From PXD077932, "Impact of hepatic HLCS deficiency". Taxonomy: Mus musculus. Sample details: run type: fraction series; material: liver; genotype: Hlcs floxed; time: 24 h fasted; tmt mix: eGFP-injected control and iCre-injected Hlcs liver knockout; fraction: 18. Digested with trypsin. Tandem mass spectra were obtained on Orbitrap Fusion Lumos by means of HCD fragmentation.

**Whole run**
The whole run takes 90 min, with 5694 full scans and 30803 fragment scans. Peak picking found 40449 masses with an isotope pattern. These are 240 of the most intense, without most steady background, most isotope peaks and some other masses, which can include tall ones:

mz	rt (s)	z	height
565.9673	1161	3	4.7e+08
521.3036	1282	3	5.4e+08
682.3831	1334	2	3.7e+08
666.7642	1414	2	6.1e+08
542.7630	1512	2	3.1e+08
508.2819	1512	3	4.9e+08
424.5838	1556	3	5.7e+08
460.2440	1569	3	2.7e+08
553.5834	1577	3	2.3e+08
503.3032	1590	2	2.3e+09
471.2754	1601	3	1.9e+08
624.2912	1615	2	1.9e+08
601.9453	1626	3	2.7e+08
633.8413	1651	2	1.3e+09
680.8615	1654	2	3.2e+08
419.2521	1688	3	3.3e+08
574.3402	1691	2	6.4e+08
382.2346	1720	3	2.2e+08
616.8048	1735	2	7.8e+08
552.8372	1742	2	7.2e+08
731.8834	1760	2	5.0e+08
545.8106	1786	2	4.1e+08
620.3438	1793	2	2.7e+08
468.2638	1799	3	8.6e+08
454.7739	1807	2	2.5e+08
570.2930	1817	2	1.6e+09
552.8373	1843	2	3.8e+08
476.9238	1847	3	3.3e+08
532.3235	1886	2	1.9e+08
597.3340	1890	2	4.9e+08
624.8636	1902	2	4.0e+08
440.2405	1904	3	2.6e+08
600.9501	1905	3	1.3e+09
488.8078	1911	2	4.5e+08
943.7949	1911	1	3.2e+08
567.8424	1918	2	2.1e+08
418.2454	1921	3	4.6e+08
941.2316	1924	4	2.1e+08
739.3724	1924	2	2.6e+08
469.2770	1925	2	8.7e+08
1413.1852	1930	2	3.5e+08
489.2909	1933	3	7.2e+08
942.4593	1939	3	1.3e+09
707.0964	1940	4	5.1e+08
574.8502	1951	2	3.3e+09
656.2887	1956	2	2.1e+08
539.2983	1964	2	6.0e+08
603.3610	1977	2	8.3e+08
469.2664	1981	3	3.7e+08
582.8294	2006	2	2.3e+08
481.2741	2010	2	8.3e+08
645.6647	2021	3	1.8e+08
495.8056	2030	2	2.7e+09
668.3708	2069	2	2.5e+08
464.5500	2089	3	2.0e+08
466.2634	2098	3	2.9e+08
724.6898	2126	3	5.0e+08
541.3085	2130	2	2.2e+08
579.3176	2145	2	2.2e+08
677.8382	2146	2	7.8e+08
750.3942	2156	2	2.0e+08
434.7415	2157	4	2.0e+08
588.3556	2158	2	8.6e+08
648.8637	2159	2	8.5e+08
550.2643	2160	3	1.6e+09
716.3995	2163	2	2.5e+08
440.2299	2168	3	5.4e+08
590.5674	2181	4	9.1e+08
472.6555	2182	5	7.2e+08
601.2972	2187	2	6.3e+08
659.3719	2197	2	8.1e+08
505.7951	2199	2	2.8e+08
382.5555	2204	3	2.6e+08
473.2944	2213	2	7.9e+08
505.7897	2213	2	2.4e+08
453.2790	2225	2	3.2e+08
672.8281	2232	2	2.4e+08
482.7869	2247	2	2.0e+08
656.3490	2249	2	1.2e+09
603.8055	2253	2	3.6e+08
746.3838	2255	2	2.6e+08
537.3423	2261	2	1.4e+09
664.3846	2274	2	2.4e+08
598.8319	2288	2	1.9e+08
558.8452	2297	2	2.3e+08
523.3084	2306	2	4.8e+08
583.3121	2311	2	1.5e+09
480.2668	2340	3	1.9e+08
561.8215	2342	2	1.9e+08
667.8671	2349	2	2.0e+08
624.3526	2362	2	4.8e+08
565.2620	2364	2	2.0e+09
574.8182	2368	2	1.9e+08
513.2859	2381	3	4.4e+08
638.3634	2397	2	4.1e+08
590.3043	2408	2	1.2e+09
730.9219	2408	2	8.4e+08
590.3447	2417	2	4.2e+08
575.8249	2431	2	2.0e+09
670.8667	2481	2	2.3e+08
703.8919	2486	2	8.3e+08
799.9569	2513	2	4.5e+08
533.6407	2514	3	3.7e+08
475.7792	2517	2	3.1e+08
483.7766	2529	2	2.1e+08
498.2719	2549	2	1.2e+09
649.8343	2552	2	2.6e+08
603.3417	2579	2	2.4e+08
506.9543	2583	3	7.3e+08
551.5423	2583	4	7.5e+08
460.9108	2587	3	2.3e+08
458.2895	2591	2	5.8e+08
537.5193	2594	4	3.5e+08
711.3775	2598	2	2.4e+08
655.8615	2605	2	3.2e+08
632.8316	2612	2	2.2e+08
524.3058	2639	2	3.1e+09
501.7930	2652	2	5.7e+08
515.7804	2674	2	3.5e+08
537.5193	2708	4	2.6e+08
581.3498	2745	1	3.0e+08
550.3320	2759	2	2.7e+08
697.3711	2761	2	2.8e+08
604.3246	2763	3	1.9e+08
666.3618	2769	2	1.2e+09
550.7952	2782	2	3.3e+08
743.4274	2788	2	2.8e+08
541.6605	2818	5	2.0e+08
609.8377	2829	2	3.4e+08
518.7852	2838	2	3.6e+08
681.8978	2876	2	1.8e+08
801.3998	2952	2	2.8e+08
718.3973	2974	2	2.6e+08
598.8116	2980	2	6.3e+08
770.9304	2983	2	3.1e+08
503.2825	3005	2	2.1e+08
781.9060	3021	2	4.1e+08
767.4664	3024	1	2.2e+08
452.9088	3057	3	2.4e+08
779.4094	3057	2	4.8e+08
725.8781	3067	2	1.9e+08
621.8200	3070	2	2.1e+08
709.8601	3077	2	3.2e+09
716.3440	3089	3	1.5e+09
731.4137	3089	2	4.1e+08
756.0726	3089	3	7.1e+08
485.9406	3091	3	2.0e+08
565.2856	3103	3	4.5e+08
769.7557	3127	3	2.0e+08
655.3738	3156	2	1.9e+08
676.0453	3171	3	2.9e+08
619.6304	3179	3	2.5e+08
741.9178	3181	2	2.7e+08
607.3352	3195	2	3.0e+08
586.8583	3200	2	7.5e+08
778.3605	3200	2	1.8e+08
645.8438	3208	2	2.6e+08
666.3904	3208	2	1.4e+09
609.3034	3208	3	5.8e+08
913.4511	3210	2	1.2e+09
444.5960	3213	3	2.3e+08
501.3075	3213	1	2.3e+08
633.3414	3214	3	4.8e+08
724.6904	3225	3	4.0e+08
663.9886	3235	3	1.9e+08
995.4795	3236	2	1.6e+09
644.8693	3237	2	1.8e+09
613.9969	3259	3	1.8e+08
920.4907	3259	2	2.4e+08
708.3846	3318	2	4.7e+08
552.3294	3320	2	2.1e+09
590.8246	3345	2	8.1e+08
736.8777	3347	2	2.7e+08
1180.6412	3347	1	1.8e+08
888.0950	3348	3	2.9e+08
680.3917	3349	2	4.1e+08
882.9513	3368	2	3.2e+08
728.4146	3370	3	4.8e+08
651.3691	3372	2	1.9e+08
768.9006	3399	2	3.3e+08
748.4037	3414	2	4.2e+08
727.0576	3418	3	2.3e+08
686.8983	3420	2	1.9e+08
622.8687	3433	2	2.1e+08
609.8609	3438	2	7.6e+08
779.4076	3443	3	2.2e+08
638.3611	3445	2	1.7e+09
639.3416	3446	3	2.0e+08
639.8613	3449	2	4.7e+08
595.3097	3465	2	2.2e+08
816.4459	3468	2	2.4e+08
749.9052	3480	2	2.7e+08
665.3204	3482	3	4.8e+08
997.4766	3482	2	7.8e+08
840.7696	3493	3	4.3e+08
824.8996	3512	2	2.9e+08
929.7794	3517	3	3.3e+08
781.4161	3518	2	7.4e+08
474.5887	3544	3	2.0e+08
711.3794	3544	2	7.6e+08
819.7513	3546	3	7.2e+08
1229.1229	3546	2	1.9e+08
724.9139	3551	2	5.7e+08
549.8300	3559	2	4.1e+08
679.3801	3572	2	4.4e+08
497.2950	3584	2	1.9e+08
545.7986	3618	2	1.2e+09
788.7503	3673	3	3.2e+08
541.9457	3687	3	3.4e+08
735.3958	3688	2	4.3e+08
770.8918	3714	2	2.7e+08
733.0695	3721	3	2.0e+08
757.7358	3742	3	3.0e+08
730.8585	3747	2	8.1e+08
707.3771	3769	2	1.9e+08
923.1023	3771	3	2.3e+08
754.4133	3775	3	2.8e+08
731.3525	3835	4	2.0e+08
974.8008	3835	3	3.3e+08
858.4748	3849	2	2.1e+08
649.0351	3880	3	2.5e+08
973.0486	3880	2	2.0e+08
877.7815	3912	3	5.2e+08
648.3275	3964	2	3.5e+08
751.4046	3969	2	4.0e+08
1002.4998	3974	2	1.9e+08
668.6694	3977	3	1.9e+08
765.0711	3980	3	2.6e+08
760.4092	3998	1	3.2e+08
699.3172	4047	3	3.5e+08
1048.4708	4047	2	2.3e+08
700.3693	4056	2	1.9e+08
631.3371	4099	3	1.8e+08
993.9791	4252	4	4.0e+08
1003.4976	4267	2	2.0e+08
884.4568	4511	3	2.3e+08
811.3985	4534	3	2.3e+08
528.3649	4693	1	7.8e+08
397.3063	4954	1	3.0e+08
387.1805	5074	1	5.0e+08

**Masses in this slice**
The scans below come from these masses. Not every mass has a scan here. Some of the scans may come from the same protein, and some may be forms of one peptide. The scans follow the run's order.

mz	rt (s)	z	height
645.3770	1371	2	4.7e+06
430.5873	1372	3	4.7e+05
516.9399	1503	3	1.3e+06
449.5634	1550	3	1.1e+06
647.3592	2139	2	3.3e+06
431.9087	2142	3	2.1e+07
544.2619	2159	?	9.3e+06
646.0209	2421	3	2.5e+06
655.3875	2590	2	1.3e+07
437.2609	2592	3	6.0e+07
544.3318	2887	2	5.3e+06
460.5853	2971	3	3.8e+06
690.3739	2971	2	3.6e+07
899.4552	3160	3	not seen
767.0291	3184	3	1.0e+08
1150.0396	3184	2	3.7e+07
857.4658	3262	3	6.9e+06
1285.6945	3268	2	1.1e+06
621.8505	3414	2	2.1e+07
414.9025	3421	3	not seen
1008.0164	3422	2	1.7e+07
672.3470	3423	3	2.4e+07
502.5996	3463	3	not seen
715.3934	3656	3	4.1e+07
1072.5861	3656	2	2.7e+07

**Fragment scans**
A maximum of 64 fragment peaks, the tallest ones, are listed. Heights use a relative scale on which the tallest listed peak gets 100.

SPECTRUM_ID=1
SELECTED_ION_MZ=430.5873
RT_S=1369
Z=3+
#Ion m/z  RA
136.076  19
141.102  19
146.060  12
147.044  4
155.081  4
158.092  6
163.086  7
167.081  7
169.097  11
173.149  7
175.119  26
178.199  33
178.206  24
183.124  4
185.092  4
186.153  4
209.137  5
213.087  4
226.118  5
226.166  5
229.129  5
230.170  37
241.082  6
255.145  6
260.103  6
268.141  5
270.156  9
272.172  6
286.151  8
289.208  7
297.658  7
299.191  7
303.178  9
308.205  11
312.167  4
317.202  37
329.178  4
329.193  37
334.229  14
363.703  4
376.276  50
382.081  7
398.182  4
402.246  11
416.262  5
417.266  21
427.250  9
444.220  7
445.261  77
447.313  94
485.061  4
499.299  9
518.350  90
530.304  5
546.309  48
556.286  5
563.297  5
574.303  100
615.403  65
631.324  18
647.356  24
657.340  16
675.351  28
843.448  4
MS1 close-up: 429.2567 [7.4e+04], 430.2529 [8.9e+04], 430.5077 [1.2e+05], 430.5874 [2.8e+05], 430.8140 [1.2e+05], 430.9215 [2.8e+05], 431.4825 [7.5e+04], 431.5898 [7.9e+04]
Possible peptides: {"[+229.1629]-SQETPAAK[+229.1629]": 0.99}
Fragment matches:
574.303	b3
447.313	y2
518.350	y3
445.261	b2
615.403	y4
376.276	y1
546.309	a3
317.202	b1
230.170	cleaved tag
675.351	b4
647.356	a4
417.266	a2
141.102	int(PA-28)
657.340	b4-18
169.097	int(PA)
308.205	y4(2+)
427.250	b2-18
289.208	a1
843.448	b6

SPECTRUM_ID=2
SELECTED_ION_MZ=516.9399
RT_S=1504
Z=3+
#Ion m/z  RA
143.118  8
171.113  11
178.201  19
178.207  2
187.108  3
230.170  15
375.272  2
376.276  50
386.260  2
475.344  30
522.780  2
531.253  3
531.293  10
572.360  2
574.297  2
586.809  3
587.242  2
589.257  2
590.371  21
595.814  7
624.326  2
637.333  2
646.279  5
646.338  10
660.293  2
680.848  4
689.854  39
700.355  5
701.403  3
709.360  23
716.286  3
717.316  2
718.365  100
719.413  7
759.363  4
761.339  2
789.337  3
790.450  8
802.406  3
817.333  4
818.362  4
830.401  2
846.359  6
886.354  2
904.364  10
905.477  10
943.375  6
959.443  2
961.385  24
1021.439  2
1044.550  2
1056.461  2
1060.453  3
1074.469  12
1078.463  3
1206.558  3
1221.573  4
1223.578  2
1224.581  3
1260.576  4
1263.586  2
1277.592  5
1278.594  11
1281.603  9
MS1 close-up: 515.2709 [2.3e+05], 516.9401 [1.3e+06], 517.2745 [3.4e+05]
Possible peptides: {"LGSTERDAEDVK[+229.1629]": 0.99}
Fragment matches:
718.365	y11(2+)
376.276	y1
689.854	y10(2+)
475.344	y2
709.360	y11-18(2+)
590.371	y3
230.170	cleaved tag
1074.469	b10
171.113	b2
646.338	y9(2+)
905.477	y6
531.293	y7(2+)
790.450	y5
143.118	a2
719.413	y4
595.814	y8(2+)
759.363	b7
680.848	y10-18(2+)
701.403	y4-18
586.809	y8-18(2+)
802.406	a8
830.401	b8
1056.461	b10-18
637.333	y9-18(2+)
1044.550	y7-17
572.360	y3-18
959.443	b9
522.780	y7-17(2+)

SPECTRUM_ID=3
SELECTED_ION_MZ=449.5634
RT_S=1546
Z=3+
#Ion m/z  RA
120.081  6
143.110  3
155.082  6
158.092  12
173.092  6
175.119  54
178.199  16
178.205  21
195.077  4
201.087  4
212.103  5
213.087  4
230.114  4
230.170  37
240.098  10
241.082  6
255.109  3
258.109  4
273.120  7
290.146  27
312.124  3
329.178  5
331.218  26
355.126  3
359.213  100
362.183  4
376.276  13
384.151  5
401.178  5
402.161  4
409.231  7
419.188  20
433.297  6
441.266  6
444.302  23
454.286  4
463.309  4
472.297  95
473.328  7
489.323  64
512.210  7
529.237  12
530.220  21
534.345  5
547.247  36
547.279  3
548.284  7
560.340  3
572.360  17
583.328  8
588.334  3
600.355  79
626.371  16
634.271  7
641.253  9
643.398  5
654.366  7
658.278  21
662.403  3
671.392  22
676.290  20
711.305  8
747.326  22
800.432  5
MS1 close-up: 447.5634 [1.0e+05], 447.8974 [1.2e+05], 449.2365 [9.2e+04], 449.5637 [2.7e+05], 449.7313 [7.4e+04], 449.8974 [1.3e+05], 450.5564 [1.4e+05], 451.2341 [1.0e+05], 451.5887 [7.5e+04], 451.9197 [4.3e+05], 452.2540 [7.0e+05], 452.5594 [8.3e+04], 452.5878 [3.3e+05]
Possible peptides: {"[+229.1629]-ELQAEQEDR": 0.99}
Fragment matches:
359.213	b1
472.297	b2
600.355	b3
175.119	y1
230.170	cleaved tag
547.247	y4
290.146	y2
331.218	a1
444.302	a2
671.392	b4
747.326	y6
658.278	y5-18
530.220	y4-17
419.188	y3
676.290	y5
572.360	a3
158.092	y1-17
529.237	y4-18
240.098	int(EQ-18)
583.328	b3-17
273.120	y2-17
654.366	b4-17
173.092	int(AE-28)
401.178	y3-18
643.398	a4
800.432	b5
454.286	b2-18
230.114	int(EQ-28)
201.087	int(AE)
258.109	int(EQ)
402.161	y3-17

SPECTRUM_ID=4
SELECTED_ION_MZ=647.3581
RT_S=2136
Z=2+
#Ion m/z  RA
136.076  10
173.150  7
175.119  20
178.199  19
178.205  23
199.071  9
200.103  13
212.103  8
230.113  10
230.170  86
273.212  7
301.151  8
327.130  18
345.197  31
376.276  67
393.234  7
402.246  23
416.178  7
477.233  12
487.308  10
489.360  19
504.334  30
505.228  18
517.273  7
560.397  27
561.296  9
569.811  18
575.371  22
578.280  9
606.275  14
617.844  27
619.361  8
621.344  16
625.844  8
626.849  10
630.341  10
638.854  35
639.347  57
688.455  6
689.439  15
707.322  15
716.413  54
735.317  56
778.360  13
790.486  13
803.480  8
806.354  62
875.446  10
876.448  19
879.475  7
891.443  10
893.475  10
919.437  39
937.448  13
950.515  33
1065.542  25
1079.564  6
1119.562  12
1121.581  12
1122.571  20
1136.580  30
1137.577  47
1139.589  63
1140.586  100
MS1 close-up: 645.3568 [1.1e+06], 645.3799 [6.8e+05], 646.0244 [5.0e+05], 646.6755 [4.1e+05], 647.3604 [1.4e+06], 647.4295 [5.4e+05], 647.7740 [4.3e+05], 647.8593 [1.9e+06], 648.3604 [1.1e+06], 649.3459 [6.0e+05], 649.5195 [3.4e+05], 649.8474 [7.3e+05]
Possible peptides: {"[+229.1629]-YLDRDLNR": 0.90}
Fragment matches:
230.170	cleaved tag
402.246	y3
175.119	y1
621.344	b3
136.076	immonium Y
875.446	b5-17
517.273	y4
393.234	b1

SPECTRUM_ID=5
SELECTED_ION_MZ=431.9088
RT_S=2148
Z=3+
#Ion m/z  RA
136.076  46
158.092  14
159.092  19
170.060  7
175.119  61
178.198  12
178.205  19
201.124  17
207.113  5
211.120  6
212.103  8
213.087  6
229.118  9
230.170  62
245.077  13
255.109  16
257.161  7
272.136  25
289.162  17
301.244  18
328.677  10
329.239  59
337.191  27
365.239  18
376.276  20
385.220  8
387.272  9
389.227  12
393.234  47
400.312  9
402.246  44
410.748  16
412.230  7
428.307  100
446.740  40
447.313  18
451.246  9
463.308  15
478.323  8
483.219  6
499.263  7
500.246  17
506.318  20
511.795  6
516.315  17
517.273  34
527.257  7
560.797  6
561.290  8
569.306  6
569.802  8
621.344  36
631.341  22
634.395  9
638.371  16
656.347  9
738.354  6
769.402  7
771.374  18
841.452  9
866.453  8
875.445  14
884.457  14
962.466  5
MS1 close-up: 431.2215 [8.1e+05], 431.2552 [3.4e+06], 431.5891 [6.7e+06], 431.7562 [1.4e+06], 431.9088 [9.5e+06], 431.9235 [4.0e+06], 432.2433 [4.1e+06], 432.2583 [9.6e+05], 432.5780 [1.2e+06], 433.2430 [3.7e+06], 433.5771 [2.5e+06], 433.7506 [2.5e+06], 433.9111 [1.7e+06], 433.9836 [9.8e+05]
Same neutral mass as scan 4, in a different charge state and at about the same time. Recurring here: that scan's b1, b3, y1, y3 and y4.
Possible peptides: {"[+229.1629]-YLDRDLNR": 0.99}
Fragment matches:
230.170	cleaved tag
175.119	y1
393.234	b1
136.076	immonium Y
402.246	y3
446.740	b5(2+)
621.344	b3
517.273	y4
337.191	y5(2+)
272.136	y2-17
506.318	b2
771.374	y6-17
365.239	a1
201.124	int(LD-28)
289.162	y2
500.246	y4-17
884.457	y7-17
158.092	y1-17
875.445	b5-17
389.227	b4(2+)
328.677	y5-17(2+)
451.246	y7(2+)
229.118	int(LD)
656.347	y5-17
478.323	a2
385.220	y3-17
499.263	y4-18

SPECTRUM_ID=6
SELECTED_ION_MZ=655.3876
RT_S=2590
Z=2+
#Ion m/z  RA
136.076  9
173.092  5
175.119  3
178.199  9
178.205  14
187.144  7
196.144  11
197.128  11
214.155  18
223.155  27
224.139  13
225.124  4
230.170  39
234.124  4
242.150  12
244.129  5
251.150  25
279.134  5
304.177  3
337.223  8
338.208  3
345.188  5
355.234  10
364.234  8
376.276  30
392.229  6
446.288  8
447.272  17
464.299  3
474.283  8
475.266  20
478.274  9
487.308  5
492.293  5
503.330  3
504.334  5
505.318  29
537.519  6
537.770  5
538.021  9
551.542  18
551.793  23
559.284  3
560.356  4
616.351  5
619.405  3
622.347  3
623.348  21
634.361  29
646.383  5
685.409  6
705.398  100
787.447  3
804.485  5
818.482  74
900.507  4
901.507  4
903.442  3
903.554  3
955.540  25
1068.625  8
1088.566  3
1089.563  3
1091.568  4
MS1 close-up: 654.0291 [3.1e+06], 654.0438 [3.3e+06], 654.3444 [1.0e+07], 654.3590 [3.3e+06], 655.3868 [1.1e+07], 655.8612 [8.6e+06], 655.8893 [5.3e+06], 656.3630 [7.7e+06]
Possible peptides: {"QLLHLAEEK[+229.1629]": 0.99}
Fragment matches:
705.398	y4
818.482	y5
230.170	cleaved tag
376.276	y1
634.361	y3
505.318	y2
223.155	int(LH-28)
251.150	int(LH)
955.540	y6
475.266	b4-17
214.155	a2
224.139	b2-18
242.150	b2
355.234	b3
478.274	y6(2+)
364.234	int(LLH)
474.283	b4-18
1068.625	y7
337.223	b3-18
616.351	y3-18
487.308	y2-18
492.293	b4
646.383	parent-18(2+)
225.124	b2-17
787.447	b7-18
338.208	b3-17
464.299	a4

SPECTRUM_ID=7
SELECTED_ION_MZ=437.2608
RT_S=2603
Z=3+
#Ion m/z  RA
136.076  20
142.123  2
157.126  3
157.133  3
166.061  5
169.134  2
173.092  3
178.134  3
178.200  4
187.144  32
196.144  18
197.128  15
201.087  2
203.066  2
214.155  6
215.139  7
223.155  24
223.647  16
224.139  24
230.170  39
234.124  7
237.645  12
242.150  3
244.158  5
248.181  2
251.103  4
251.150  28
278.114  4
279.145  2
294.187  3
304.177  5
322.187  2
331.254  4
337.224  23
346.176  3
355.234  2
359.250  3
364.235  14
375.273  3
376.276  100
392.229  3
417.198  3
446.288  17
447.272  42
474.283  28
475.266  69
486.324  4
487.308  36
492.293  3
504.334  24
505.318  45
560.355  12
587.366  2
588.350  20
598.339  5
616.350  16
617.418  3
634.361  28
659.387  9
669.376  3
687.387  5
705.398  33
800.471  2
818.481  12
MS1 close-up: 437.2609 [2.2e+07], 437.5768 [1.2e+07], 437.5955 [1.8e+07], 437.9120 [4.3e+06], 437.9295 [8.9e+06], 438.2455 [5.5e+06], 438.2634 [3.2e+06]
Same neutral mass as scan 6, in a different charge state and at about the same time. The peaks in common include scan 6's b2, b3, b4, y1, y2, y3, y4 and y5.
Possible peptides: {"QLLHLAEEK[+229.1629]": 0.99}
Fragment matches:
376.276	y1
475.266	b4-17
505.318	y2
230.170	cleaved tag
487.308	y2-18
705.398	y4
474.283	b4-18
251.150	int(LH)
634.361	y3
224.139	b2-18
223.155	int(LH-28)
337.224	b3-18
588.350	b5-17
616.350	y3-18
364.235	int(LLH)
237.645	b4-18(2+)
818.481	y5
659.387	b6-17
214.155	a2
244.158	y2-18(2+)
687.387	y4-18
359.250	y1-17
173.092	int(AE-28)
294.187	b5-18(2+)
492.293	b4
242.150	b2
800.471	y5-18
587.366	b5-18
355.234	b3
201.087	int(AE)
322.187	int(HLA)

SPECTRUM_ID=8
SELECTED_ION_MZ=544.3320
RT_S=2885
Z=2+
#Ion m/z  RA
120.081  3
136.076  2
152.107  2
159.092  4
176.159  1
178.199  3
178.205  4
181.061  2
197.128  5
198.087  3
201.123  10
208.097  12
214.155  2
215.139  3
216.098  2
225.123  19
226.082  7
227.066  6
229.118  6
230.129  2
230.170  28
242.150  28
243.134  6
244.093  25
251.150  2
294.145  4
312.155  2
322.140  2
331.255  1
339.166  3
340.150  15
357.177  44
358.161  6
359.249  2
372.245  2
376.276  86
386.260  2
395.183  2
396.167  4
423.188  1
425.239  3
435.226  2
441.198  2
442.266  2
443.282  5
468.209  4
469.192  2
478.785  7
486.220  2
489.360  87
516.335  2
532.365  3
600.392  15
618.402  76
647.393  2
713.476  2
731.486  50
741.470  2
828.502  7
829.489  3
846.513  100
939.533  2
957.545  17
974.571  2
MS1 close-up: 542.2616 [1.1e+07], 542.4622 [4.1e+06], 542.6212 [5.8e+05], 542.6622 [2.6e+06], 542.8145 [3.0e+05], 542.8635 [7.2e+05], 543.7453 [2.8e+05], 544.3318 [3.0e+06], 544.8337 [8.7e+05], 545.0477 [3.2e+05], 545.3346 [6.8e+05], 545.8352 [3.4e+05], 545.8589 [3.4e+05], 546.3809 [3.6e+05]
Possible peptides: {"LQDLELK[+229.1629]": 0.99}
Fragment matches:
846.513	y5
489.360	y2
376.276	y1
618.402	y3
731.486	y4
357.177	b3
242.150	b2
230.170	cleaved tag
244.093	int(QD)
225.123	b2-17
957.545	y6-17
340.150	b3-17
600.392	y3-18
201.123	int(DL-28)
478.785	y6-18(2+)
828.502	y5-18
243.134	int(LE)
229.118	int(DL)
358.161	int(DLE)
339.166	b3-18
215.139	int(LE-28)
829.489	y5-17
216.098	int(QD-28)
214.155	a2
359.249	y1-17
713.476	y4-18
974.571	y6
486.220	int(QDLE)

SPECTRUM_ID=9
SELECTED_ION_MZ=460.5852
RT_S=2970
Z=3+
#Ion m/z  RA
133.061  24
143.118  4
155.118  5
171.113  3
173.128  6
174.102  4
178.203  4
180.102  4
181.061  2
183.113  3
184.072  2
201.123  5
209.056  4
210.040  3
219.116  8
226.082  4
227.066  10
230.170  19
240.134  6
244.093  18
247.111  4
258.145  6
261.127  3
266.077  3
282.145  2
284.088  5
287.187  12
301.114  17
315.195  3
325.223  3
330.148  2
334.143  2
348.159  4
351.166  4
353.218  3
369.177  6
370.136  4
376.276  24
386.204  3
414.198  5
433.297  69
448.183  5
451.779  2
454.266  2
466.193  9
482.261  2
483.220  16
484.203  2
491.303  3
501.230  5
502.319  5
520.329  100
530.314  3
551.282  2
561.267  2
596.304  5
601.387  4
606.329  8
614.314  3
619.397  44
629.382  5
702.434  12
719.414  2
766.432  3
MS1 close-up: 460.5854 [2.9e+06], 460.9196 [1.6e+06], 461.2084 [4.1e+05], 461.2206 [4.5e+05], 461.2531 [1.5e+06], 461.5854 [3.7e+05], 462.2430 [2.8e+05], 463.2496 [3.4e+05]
Possible peptides: {"DQGLSIM[+15.9949]VSGK[+229.1629]": 0.99}
Fragment matches:
520.329	y3
433.297	y2
619.397	y4
376.276	y1
230.170	cleaved tag
244.093	b2
301.114	b3
483.220	b5-18
702.434	y5-64
227.066	b2-17
219.116	int(M[+15.9949]V-28)
240.134	int(GLS-18)
258.145	int(GLS)
173.128	int(LS-28)
501.230	b5
596.304	b6-18
284.088	b3-17
201.123	int(LS)
502.319	y3-18
414.198	b4
143.118	int(GL-28)
601.387	y4-18
226.082	b2-18
247.111	int(M[+15.9949]V)
348.159	int(SIM[+15.9949])
386.204	a4
183.113	int(LS-18)
171.113	int(GL)
614.314	b6
766.432	y5
261.127	int(IM[+15.9949])
334.143	int(M[+15.9949]VS)
330.148	int(SIM[+15.9949]-18)
484.203	b5-17

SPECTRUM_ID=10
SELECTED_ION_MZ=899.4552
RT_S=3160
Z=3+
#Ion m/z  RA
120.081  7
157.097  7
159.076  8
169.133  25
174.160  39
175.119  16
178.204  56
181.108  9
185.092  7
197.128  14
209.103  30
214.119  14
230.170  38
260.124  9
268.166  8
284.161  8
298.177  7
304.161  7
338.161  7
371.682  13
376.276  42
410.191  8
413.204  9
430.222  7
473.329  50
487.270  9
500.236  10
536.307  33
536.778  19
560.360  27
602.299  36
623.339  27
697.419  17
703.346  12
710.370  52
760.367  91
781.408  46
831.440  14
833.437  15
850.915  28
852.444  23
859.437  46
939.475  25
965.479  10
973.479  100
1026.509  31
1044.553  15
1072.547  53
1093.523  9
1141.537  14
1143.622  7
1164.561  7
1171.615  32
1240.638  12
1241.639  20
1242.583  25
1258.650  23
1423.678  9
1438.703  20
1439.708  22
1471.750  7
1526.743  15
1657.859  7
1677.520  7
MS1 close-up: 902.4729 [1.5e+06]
Possible peptides: {"[+229.1629]-EGADTGVNVVSPVTDSSAASSC[+57.0215]K[+229.1629]": 0.99}
Fragment matches:
973.479	b8
760.367	b6
1072.547	b9
710.370	y4
781.408	y5
859.437	b7
376.276	y1
230.170	cleaved tag
602.299	b4
536.307	y2
1171.615	b10
1026.509	y8
623.339	y3
939.475	y7
1242.583	y10
169.133	int(PV-28)
1258.650	b11
852.444	y6
1439.708	y12 M+1
1438.703	y12
1044.553	a9
214.119	int(VN)
1141.537	y9
197.128	int(PV)
831.440	a7
703.346	b5
1240.638	b11-18
500.236	int(PVTDS)
413.204	int(PVTD)
487.270	b3
284.161	int(VSP)
159.076	int(TG)
298.177	int(PVT)
185.092	int(SP)
1143.622	a10
157.097	int(GV)

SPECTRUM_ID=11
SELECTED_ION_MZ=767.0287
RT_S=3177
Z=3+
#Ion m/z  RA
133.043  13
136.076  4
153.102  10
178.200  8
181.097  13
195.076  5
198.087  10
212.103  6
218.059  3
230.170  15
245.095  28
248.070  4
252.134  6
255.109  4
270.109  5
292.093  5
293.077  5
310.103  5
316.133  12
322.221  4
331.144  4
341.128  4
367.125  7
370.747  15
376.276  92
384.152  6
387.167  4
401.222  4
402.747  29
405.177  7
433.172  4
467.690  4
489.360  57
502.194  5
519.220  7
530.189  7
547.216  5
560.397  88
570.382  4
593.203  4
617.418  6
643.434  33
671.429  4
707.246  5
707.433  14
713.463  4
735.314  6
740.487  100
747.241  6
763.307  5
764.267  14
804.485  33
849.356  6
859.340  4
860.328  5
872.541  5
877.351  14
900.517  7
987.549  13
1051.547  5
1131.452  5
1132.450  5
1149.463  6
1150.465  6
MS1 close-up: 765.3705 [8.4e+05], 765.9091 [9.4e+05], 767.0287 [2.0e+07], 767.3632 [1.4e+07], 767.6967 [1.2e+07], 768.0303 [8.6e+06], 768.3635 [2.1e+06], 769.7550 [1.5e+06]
Possible peptides: {"NPDGYC[+57.0215]GLGGTGVSC[+57.0215]PM[+15.9949]AIK[+229.1629]": 0.99}
Fragment matches:
740.487	y5-64
376.276	y1
560.397	y3
489.360	y2
643.434	y4-64
804.485	y5
402.747	y5(2+)
245.095	int(PM[+15.9949])
230.170	cleaved tag
370.747	y5-64(2+)
707.433	y4
764.267	b7
877.351	b8
133.043	immonium C(cam)
987.549	y7-64
316.133	int(PM[+15.9949]A)
367.125	b4-17
530.189	b5-17
519.220	a5
900.517	y6-64
1150.465	b12 M+1
747.241	b7-17
1149.463	b12
212.103	b2
384.152	b4
849.356	a8
707.246	b6
270.109	int(PDG)
195.076	b2-17
860.328	b8-17
547.216	b5
1051.547	y7
1132.450	b12-18 M+1
310.103	b3-17
1131.452	b12-18
136.076	immonium Y
331.144	int(C[+57.0215]GL)
433.172	int(PDGY)
859.340	b8-18
593.203	int(PDGYC[+57.0215])
248.070	int(SC[+57.0215])
218.059	int(C[+57.0215]G)

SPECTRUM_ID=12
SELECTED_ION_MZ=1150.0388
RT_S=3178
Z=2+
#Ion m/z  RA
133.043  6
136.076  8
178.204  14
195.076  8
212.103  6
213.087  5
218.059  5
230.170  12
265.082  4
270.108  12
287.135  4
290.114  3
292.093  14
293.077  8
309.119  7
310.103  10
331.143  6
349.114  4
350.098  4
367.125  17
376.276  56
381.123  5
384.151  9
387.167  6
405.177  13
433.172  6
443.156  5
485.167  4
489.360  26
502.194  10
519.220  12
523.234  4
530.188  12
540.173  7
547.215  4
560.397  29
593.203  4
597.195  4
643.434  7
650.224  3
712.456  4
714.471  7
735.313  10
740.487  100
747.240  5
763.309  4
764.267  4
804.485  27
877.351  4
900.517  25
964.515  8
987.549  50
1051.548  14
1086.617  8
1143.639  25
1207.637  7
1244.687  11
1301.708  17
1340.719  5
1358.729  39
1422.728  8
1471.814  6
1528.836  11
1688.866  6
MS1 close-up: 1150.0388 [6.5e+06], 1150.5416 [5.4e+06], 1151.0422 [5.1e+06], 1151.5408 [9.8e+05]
Same neutral mass as scan 11, at another charge and at about the same time. The peaks in common include scan 11's b5, b7, b8, y1, y2, y3, y5 and y7.
Possible peptides: {"NPDGYC[+57.0215]GLGGTGVSC[+57.0215]PM[+15.9949]AIK[+229.1629]": 0.98}
Fragment matches:
740.487	y5-64
376.276	y1
987.549	y7-64
1358.729	y12-64
560.397	y3
804.485	y5
489.360	y2
900.517	y6-64
1143.639	y9-64
367.125	b4-17
1301.708	y11-64
1051.548	y7
230.170	cleaved tag
519.220	a5
270.108	int(PDG)
530.188	b5-17
1528.836	y14-64
1244.687	y10-64
310.103	b3-17
384.151	b4
195.076	b2-17
136.076	immonium Y
1086.617	y8-64
1422.728	y12
964.515	y6
309.119	b3-18
643.434	y4-64
1207.637	y9
212.103	b2
1471.814	y13-64
1688.866	y15-64
133.043	immonium C(cam)
331.143	int(C[+57.0215]GL)
433.172	int(PDGY)
381.123	int(GYC[+57.0215])
747.240	b7-17
547.215	b5
593.203	int(PDGYC[+57.0215])
764.267	b7
877.351	b8
650.224	int(PDGYC[+57.0215]G)

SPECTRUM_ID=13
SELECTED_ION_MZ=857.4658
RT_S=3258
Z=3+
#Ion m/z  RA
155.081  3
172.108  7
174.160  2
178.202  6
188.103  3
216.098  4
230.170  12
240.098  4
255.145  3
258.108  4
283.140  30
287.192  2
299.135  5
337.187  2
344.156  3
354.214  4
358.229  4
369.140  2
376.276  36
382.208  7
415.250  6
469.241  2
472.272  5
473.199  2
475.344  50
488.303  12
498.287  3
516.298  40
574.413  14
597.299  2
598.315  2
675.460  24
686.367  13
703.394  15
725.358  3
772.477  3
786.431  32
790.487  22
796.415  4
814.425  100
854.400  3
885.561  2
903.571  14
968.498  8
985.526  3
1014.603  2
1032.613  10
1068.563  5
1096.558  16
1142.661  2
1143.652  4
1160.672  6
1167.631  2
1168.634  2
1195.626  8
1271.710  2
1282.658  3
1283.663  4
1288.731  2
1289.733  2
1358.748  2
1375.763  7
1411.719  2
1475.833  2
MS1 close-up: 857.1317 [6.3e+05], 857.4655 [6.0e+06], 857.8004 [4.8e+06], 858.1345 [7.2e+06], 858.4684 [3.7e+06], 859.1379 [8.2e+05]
Possible peptides: {"[+229.1629]-GAGTP[+15.9949]GQPGQVSQQELDTVVK[+229.1629]": 0.75}
Fragment matches:
814.425	b7
475.344	y2
516.298	b4
376.276	y1
786.431	a7
283.140	int(GQP)
675.460	y4
790.487	y5
1096.558	b10
903.571	y6
574.413	y3
686.367	b6
230.170	cleaved tag
488.303	a4
1032.613	y7
1195.626	b11
968.498	b9
1375.763	y10
382.208	int(PGQV)
415.250	b3
1160.672	y8
299.135	int(P[+15.9949]GQ)
1068.563	a10
796.415	b7-18
216.098	int(SQ)
1143.652	y8-17
258.108	int(QE)
240.098	int(QE-18)
358.229	b2
1283.663	b12 M+1
1282.658	b12
772.477	y5-18
155.081	int(PG)
188.103	int(SQ-28)
498.287	b4-18
344.156	int(SQQ)
469.241	int(PGQVS)
473.199	int(SQQE)
1142.661	y8-18
597.299	int(PGQVSQ)
1014.603	y7-18
287.192	b1
885.561	y6-18
1168.634	a11 M+1
1289.733	y9 M+1
1358.748	y10-17
1271.710	y9-17
1167.631	a11
1288.731	y9

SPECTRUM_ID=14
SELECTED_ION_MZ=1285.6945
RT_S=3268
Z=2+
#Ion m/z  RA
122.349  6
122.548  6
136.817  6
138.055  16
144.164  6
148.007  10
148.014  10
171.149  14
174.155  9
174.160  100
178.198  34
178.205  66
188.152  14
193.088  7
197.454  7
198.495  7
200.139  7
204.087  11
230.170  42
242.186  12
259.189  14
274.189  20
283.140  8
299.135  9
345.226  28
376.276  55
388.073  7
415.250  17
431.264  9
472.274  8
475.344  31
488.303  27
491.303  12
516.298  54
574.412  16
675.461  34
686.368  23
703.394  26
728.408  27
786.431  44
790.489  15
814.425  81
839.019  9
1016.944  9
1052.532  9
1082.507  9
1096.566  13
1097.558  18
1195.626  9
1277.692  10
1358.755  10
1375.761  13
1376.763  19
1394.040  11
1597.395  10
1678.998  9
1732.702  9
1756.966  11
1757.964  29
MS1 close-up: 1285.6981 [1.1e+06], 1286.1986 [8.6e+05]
Possible peptides: {"[+229.1629]-GAGTP[+15.9949]GQPGQVSQQELDTVVK[+229.1629]": 0.75}
Fragment matches:
814.425	b7
376.276	y1
516.298	b4
786.431	a7
230.170	cleaved tag
675.461	y4
475.344	y2
488.303	a4
686.368	b6
1376.763	y10 M+1
415.250	b3
574.412	y3
790.489	y5
1096.566	b10
1375.761	y10
1756.966	y14
299.135	int(P[+15.9949]GQ)
1195.626	b11
283.140	int(GQP)

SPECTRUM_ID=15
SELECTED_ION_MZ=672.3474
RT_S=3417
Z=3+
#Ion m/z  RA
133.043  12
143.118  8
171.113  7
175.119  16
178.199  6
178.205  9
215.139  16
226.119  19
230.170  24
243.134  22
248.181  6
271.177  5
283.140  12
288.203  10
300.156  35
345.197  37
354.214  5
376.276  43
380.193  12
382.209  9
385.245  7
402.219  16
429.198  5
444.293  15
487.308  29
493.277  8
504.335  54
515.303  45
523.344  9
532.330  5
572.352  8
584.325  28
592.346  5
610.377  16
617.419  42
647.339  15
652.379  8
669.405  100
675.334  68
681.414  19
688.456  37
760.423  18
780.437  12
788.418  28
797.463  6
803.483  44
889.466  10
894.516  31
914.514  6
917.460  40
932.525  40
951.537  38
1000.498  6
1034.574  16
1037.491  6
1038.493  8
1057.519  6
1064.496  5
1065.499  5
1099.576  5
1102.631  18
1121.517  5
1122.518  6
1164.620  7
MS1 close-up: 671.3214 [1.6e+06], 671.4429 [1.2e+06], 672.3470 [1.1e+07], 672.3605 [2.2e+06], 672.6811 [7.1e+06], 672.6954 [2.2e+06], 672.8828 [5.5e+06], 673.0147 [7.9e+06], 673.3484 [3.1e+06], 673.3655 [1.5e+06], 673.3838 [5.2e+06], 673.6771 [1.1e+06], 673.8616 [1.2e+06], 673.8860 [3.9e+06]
Possible peptides: {"[+229.1629]-N[+0.9840]GIC[+57.0215]LEM[+15.9949]GPQPQGVLR": 0.99}
Fragment matches:
669.405	y6
675.334	b4
515.303	b3
917.460	b6
951.537	y9
345.197	b1
894.516	y8
487.308	a3
788.418	b5
230.170	cleaved tag
243.134	int(LE)
226.119	int(PQ)
760.423	a5
215.139	int(LE-28)
1034.574	y10-64
175.119	y1
402.219	b2
647.339	a4
444.293	y4
780.437	y7-17
380.193	int(GPQP)
133.043	immonium C(cam)
283.140	int(GPQ)
889.466	a6
288.203	y2
382.209	int(PQGV)
652.379	y6-17
572.352	y5
143.118	int(GI-28)
171.113	int(GI)
1057.519	b8-64
1122.518	b8 M+1
797.463	y7
1000.498	b7-64
1065.499	b7 M+1
271.177	y2-17
1121.517	b8
1064.496	b7

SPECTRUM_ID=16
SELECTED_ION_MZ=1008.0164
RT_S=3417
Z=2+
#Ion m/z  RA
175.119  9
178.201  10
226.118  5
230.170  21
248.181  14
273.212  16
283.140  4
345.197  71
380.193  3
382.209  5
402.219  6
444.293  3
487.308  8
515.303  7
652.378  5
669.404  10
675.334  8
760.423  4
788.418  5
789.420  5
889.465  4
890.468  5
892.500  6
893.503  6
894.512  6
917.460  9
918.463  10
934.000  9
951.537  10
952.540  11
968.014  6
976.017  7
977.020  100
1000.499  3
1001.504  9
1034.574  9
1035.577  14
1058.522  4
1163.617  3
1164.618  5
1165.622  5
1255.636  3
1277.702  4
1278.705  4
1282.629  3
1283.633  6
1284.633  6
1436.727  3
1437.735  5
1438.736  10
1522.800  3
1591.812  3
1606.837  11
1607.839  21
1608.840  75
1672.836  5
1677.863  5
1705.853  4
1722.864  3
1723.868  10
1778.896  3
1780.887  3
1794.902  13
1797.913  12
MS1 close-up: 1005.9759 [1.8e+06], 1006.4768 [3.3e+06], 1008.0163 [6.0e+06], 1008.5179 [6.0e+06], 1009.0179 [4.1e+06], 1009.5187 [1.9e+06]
The same neutral mass as scan 15, at another charge and at about the same time. Recurring here: that scan's b4, b5, b6, y1, y4, y6, y8 and y9.
Possible peptides: {"[+229.1629]-N[+0.9840]GIC[+57.0215]LEM[+15.9949]GPQPQGVLR": 0.99}
Fragment matches:
345.197	b1
230.170	cleaved tag
952.540	y9 M+1
1606.837	y15-64
669.404	y6
918.463	b6 M+1
951.537	y9
1034.574	y10-64
175.119	y1
917.460	b6
675.334	b4
487.308	a3
976.017	parent-64(2+)
515.303	b3
402.219	b2
894.512	y8
789.420	b5 M+1
788.418	b5
652.378	y6-17
382.209	int(PQGV)
283.140	int(GPQ)
889.465	a6
760.423	a5
380.193	int(GPQP)
1163.617	y11-64
1000.499	b7-64
444.293	y4
1282.629	b10-64
1436.727	y13-64

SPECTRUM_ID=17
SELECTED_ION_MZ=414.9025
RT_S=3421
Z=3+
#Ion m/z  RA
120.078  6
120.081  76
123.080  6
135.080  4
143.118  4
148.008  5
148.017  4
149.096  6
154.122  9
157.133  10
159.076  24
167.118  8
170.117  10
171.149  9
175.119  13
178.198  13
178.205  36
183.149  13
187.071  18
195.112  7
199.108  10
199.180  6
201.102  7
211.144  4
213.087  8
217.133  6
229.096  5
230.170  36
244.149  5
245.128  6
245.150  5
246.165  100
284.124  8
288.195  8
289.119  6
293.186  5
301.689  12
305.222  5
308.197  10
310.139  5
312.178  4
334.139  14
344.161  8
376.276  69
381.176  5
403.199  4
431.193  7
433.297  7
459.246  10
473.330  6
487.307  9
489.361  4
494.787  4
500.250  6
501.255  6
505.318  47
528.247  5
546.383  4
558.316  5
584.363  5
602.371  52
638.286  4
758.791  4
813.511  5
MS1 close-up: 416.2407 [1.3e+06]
Possible peptides: {"DAFPPLPEK[+229.1629]": 0.99}
Fragment matches:
120.081	immonium F
376.276	y1
602.371	y3
505.318	y2
230.170	cleaved tag
159.076	a2
187.071	b2
334.139	b3
183.149	int(PL-28)
301.689	y3(2+)
308.197	int(PPL)
487.307	y2-18
167.118	int(PP-28)
195.112	int(PP)
431.193	b4
500.250	a5
245.128	int(FP)
217.133	int(FP-28)
528.247	b5
584.363	y3-18
403.199	a4
211.144	int(PL)

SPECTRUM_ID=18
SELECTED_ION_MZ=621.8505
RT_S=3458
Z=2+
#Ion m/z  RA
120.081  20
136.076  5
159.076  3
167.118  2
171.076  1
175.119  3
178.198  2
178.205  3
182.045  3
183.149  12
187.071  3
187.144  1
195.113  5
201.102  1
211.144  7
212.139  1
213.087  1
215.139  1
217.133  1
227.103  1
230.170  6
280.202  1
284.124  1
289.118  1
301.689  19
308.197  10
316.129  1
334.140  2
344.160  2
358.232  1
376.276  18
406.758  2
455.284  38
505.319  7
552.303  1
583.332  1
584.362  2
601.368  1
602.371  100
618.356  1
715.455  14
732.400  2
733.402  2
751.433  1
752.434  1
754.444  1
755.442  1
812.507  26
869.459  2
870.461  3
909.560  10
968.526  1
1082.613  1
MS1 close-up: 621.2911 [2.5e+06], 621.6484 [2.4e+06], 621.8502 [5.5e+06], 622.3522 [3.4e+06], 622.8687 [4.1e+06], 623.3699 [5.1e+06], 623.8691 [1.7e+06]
The same neutral mass as scan 17, at another charge. Recurring here: scan 17's b2, b3, y1, y2 and y3.
Possible peptides: {"DAFPPLPEK[+229.1629]": 0.99}
Fragment matches:
602.371	y3
455.284	y6(2+)
812.507	y5
120.081	immonium F
376.276	y1
715.455	y4
183.149	int(PL-28)
909.560	y6
308.197	int(PPL)
505.319	y2
211.144	int(PL)
230.170	cleaved tag
195.113	int(PP)
159.076	a2
187.071	b2
406.758	y5(2+)
167.118	int(PP-28)
584.362	y3-18
334.140	b3
358.232	y4(2+)
316.129	b3-18
227.103	int(PE)

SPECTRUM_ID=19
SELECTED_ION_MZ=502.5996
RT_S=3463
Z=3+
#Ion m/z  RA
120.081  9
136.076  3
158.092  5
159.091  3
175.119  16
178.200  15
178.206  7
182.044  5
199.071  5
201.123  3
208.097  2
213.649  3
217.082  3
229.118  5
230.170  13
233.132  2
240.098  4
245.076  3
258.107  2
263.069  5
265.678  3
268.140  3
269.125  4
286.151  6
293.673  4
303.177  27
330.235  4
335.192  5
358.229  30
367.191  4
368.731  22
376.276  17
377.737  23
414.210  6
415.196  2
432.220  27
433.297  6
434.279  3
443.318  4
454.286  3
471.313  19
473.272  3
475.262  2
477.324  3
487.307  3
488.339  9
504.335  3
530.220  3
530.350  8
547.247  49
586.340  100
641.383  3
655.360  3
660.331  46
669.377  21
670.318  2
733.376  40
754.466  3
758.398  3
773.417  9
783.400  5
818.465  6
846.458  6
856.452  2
Possible peptides: {"[+229.1629]-QLDM[+15.9949]ILDEQR": 0.99}
Fragment matches:
586.340	b3
547.247	y4
660.331	y5
733.376	b4
358.229	b1
432.220	y3
303.177	y2
669.377	b4-64
471.313	b2
175.119	y1
230.170	cleaved tag
773.417	y6
846.458	b5
414.210	y3-18
286.151	y2-17
818.465	a5
158.092	y1-17
229.118	int(LD)
263.069	int(DM[+15.9949])
443.318	a2
330.235	a1
240.098	int(EQ-18)
245.076	int(DE)
201.123	int(LD-28)
530.220	y4-17
454.286	b2-17
217.082	int(DE-28)
856.452	y7-64
415.196	y3-17
258.107	int(EQ)

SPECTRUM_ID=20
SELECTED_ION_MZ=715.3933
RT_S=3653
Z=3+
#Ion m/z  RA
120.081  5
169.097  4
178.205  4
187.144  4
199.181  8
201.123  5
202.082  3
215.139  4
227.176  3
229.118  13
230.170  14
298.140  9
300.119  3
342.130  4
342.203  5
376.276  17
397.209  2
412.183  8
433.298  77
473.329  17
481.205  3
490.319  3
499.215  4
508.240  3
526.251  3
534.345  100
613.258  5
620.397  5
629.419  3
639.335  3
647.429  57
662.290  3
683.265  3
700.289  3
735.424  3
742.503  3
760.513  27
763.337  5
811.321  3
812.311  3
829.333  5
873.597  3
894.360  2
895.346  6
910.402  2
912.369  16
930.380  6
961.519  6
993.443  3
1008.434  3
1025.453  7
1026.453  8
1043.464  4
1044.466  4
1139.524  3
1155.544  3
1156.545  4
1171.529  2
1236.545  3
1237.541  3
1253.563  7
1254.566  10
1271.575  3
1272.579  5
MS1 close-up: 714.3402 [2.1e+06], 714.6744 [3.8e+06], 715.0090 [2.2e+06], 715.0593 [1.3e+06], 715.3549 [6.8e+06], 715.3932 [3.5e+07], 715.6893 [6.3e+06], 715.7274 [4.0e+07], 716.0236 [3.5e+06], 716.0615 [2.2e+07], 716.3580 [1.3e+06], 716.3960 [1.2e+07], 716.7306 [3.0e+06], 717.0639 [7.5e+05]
Possible peptides: {"IDLPAENSNSETIIITGK[+229.1629]": 0.99}
Fragment matches:
534.345	y3
433.298	y2
647.429	y4
760.513	y5
376.276	y1
230.170	cleaved tag
229.118	b2
1254.566	b12-18 M+1
298.140	int(PAE)
412.183	int(PAEN)
199.181	int(II-28)
1253.563	b12-18
342.203	b3
613.258	int(PAENSN)
201.123	a2
1272.579	b12 M+1
187.144	int(TI-28)
169.097	int(PA)
499.215	int(PAENS)
215.139	int(TI)
227.176	int(II)
639.335	b6
873.597	y6
1271.575	b12
629.419	y4-18
202.082	int(NS)
742.503	y5-18
397.209	int(DLPA)

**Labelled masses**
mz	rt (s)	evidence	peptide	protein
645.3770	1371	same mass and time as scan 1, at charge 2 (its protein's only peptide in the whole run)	[+229.1629]-SQETPAAK[+229.1629]	Snrpa (rests on one peptide)
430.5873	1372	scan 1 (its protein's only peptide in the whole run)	[+229.1629]-SQETPAAK[+229.1629]	Snrpa (rests on one peptide)
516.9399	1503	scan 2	LGSTERDAEDVK[+229.1629]	Pkn1
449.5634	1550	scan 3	[+229.1629]-ELQAEQEDR	Hdlbp
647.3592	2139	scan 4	[+229.1629]-YLDRDLNR	Acy3
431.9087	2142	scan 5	[+229.1629]-YLDRDLNR	Acy3
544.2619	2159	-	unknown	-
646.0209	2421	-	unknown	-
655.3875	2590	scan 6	QLLHLAEEK[+229.1629]	Hdlbp
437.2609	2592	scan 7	QLLHLAEEK[+229.1629]	Hdlbp
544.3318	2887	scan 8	LQDLELK[+229.1629]	Hdlbp (or a close relative)
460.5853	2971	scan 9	DQGLSIM[+15.9949]VSGK[+229.1629]	Hdlbp
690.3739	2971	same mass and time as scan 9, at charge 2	DQGLSIM[+15.9949]VSGK[+229.1629]	Hdlbp
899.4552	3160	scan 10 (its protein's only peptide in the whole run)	[+229.1629]-EGADTGVNVVSPVTDSSAASSC[+57.0215]K[+229.1629]	Uri1 (rests on one peptide)
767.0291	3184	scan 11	NPDGYC[+57.0215]GLGGTGVSC[+57.0215]PM[+15.9949]AIK[+229.1629]	Msra
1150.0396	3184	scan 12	NPDGYC[+57.0215]GLGGTGVSC[+57.0215]PM[+15.9949]AIK[+229.1629]	Msra
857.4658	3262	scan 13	[+229.1629]-GAGTP[+15.9949]GQPGQVSQQELDTVVK[+229.1629] (uncertain)	Lman1, if the peptide is right
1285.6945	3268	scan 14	[+229.1629]-GAGTP[+15.9949]GQPGQVSQQELDTVVK[+229.1629] (uncertain)	Lman1, if the peptide is right
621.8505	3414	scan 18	DAFPPLPEK[+229.1629]	Hdlbp
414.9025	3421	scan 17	DAFPPLPEK[+229.1629]	Hdlbp
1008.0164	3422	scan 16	[+229.1629]-N[+0.9840]GIC[+57.0215]LEM[+15.9949]GPQPQGVLR	Acy3
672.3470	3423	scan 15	[+229.1629]-N[+0.9840]GIC[+57.0215]LEM[+15.9949]GPQPQGVLR	Acy3
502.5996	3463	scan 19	[+229.1629]-QLDM[+15.9949]ILDEQR	Lman1
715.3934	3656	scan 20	IDLPAENSNSETIIITGK[+229.1629]	Hdlbp
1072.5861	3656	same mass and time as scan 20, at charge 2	IDLPAENSNSETIIITGK[+229.1629]	Hdlbp

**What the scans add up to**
- Scans 3, 6, 7, 8, 9, 17, 18 and 20: 6 peptides of Vigilin (Hdlbp, Q8VDJ3). These scans cover residues 42-50, 122-132, 173-179, 615-632, 715-723 and 1040-1048 of its 1268 residues. 1 of the peptides could also come from a close relative.
- Scans 4, 5, 15 and 16: 2 peptides of N-acyl-aromatic-L-amino acid amidohydrolase (carboxylate-forming) (Acy3, Q91XE4). These scans cover residues 64-71 and 172-187 of its 318 residues.